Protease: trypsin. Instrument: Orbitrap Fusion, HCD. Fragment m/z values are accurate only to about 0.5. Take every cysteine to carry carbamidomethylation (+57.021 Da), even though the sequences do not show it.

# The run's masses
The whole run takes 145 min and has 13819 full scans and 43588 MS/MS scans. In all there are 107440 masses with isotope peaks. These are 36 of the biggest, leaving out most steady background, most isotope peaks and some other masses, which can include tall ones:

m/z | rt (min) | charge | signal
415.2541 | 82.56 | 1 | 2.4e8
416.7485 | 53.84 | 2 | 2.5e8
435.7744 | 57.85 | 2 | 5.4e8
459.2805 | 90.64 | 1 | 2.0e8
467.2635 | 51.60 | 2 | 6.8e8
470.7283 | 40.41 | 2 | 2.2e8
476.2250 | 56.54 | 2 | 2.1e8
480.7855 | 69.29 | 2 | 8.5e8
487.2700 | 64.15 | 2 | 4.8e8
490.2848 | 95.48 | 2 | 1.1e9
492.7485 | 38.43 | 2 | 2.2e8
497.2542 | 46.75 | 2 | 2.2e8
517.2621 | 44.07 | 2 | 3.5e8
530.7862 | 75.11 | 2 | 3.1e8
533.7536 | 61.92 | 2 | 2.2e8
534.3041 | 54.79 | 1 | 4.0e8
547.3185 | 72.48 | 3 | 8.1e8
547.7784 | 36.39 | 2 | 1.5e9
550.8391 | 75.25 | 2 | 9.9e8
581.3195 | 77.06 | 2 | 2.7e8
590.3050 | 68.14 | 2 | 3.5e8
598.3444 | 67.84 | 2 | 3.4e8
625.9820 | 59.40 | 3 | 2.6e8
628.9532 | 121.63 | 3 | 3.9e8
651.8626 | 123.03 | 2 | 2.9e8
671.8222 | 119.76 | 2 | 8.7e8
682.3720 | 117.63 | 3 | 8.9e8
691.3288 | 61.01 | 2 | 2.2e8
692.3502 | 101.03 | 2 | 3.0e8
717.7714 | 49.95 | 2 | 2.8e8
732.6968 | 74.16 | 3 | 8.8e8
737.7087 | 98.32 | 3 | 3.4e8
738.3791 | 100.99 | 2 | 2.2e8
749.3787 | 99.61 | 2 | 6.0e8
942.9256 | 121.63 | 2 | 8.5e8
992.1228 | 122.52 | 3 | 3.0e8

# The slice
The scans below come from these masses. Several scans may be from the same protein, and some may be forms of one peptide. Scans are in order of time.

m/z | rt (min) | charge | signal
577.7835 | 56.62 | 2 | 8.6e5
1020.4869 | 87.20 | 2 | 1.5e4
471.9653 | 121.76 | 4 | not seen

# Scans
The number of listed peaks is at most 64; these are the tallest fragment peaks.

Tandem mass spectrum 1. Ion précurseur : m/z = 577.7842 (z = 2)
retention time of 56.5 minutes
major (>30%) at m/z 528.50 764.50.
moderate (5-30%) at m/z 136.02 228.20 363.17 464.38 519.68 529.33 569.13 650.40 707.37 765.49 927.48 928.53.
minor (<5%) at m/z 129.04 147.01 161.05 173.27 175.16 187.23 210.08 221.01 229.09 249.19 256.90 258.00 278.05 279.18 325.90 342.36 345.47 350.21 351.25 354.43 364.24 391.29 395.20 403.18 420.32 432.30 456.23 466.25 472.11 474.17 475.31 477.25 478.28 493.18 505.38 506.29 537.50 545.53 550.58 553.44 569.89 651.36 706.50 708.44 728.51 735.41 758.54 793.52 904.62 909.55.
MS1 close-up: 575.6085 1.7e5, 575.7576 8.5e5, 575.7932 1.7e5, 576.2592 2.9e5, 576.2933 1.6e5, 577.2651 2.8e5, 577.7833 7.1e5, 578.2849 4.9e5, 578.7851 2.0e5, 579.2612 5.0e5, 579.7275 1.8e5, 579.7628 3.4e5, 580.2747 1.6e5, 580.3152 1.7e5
Annotation: y6 = 650.40 | y8 +GG = 764.50 | b5 = 505.38 | a3 = 363.17 | a4 = 420.32 | y7 or b7 = 707.37 | y6 M+1 = 651.36 | y8 M+1 = 765.49
Proposed peptides:
1. MMKGGMAGLMK [fairly high, 85%]

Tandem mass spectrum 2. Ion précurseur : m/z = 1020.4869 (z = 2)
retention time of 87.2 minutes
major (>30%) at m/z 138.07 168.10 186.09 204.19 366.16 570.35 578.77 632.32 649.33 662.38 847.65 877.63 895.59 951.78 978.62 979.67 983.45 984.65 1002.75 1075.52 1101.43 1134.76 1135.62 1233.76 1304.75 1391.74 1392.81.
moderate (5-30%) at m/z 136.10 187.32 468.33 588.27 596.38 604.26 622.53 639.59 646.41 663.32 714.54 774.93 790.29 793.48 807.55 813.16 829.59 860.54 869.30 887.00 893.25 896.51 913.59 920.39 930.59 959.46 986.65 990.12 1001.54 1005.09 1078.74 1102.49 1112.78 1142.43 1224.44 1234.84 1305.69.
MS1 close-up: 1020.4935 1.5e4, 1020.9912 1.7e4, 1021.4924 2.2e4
Annotation: y7 = 714.54 | y8 +Y = 877.63 | y9 +T = 978.62 | y11 +GV = 1134.76 | y12 +V = 1233.76 | y13 +A = 1304.75 | y14 +S = 1391.74 | y18^2+ = 895.59 | b6 = 649.33 | b8 +SA = 807.55 | b17^2+ = 869.30 | b6-NH3 = 632.32 | b8-NH3 = 790.29 | y11 M+1 = 1135.62 | y12 M+1 = 1234.84 | y13 M+1 = 1305.69 | y14 M+1 = 1392.81
Proposed peptides:
1. YSQGNVSAVGVTYDGHTALT [fairly high, 90%]

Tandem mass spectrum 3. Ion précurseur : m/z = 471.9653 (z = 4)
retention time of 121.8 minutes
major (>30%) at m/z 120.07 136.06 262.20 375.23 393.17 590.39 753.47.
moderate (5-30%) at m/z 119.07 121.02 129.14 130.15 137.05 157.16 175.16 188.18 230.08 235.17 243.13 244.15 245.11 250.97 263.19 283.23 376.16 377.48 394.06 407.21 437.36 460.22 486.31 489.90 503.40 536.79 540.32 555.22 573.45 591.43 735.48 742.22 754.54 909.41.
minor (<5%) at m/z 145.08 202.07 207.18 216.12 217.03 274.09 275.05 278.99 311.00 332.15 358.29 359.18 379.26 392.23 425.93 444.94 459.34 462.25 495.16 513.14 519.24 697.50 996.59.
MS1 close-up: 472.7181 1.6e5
Annotation: y1 +R = 175.16 | y2 +S = 262.20 | y3 +I = 375.23 | y4 +Q = 503.40 | y5 +S = 590.39 | y6 +Y = 753.47 | y9 +SGV = 996.59 | b2 +ND = 230.08 | b3 +Y = 393.17 | b4 +F = 540.32 | b6 +SD = 742.22 | y1-H2O = 157.16 | y2-H2O = 244.15 | y3-NH3 = 358.29 | y4-NH3 = 486.31 | y6-H2O = 735.48 | a2 = 202.07 | imm F = 120.07 | imm Y = 136.06 | b3 M+1 = 394.06 | y5 M+1 = 591.43 | y6 M+1 = 754.54
Proposed peptides:
1. NDYFSDFSGVYSQISR [high, 99%]

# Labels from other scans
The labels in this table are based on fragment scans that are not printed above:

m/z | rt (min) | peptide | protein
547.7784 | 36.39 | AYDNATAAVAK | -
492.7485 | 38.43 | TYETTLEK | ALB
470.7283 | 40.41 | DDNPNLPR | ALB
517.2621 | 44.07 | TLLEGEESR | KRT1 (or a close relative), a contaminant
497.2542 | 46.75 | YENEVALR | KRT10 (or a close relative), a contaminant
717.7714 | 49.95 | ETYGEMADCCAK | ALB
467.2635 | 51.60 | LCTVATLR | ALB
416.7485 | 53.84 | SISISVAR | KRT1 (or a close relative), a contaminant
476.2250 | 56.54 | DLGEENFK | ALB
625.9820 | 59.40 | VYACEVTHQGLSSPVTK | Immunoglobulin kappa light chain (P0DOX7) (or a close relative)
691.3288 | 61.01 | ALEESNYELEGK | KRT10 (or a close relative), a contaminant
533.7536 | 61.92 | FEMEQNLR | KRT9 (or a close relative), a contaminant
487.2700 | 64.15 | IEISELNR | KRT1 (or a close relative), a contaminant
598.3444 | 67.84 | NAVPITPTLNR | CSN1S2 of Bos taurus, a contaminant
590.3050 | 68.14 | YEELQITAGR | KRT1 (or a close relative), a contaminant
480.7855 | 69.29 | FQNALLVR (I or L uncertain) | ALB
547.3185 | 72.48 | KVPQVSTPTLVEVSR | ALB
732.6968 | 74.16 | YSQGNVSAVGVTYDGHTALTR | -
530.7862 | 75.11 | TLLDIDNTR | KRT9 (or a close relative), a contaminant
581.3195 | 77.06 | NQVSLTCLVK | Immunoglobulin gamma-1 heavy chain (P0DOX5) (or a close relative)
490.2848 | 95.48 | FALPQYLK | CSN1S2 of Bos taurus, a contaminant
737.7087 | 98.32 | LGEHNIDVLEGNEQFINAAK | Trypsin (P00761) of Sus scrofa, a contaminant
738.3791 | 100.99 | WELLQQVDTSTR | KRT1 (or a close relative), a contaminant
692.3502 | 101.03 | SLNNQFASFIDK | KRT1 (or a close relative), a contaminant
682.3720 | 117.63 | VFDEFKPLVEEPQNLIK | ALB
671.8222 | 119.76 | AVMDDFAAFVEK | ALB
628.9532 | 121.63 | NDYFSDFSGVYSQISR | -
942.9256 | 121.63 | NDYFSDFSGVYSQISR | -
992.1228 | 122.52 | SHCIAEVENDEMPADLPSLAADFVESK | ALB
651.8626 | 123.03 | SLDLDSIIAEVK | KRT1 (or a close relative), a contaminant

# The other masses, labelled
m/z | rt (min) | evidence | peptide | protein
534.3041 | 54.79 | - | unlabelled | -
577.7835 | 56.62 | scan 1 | MMKGGMAGLMK | -
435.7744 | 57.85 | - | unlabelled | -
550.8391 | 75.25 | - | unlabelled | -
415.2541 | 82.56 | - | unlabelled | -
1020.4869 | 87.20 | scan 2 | YSQGNVSAVGVTYDGHTALT | -
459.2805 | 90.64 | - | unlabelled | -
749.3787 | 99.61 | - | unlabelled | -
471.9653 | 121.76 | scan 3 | NDYFSDFSGVYSQISR | -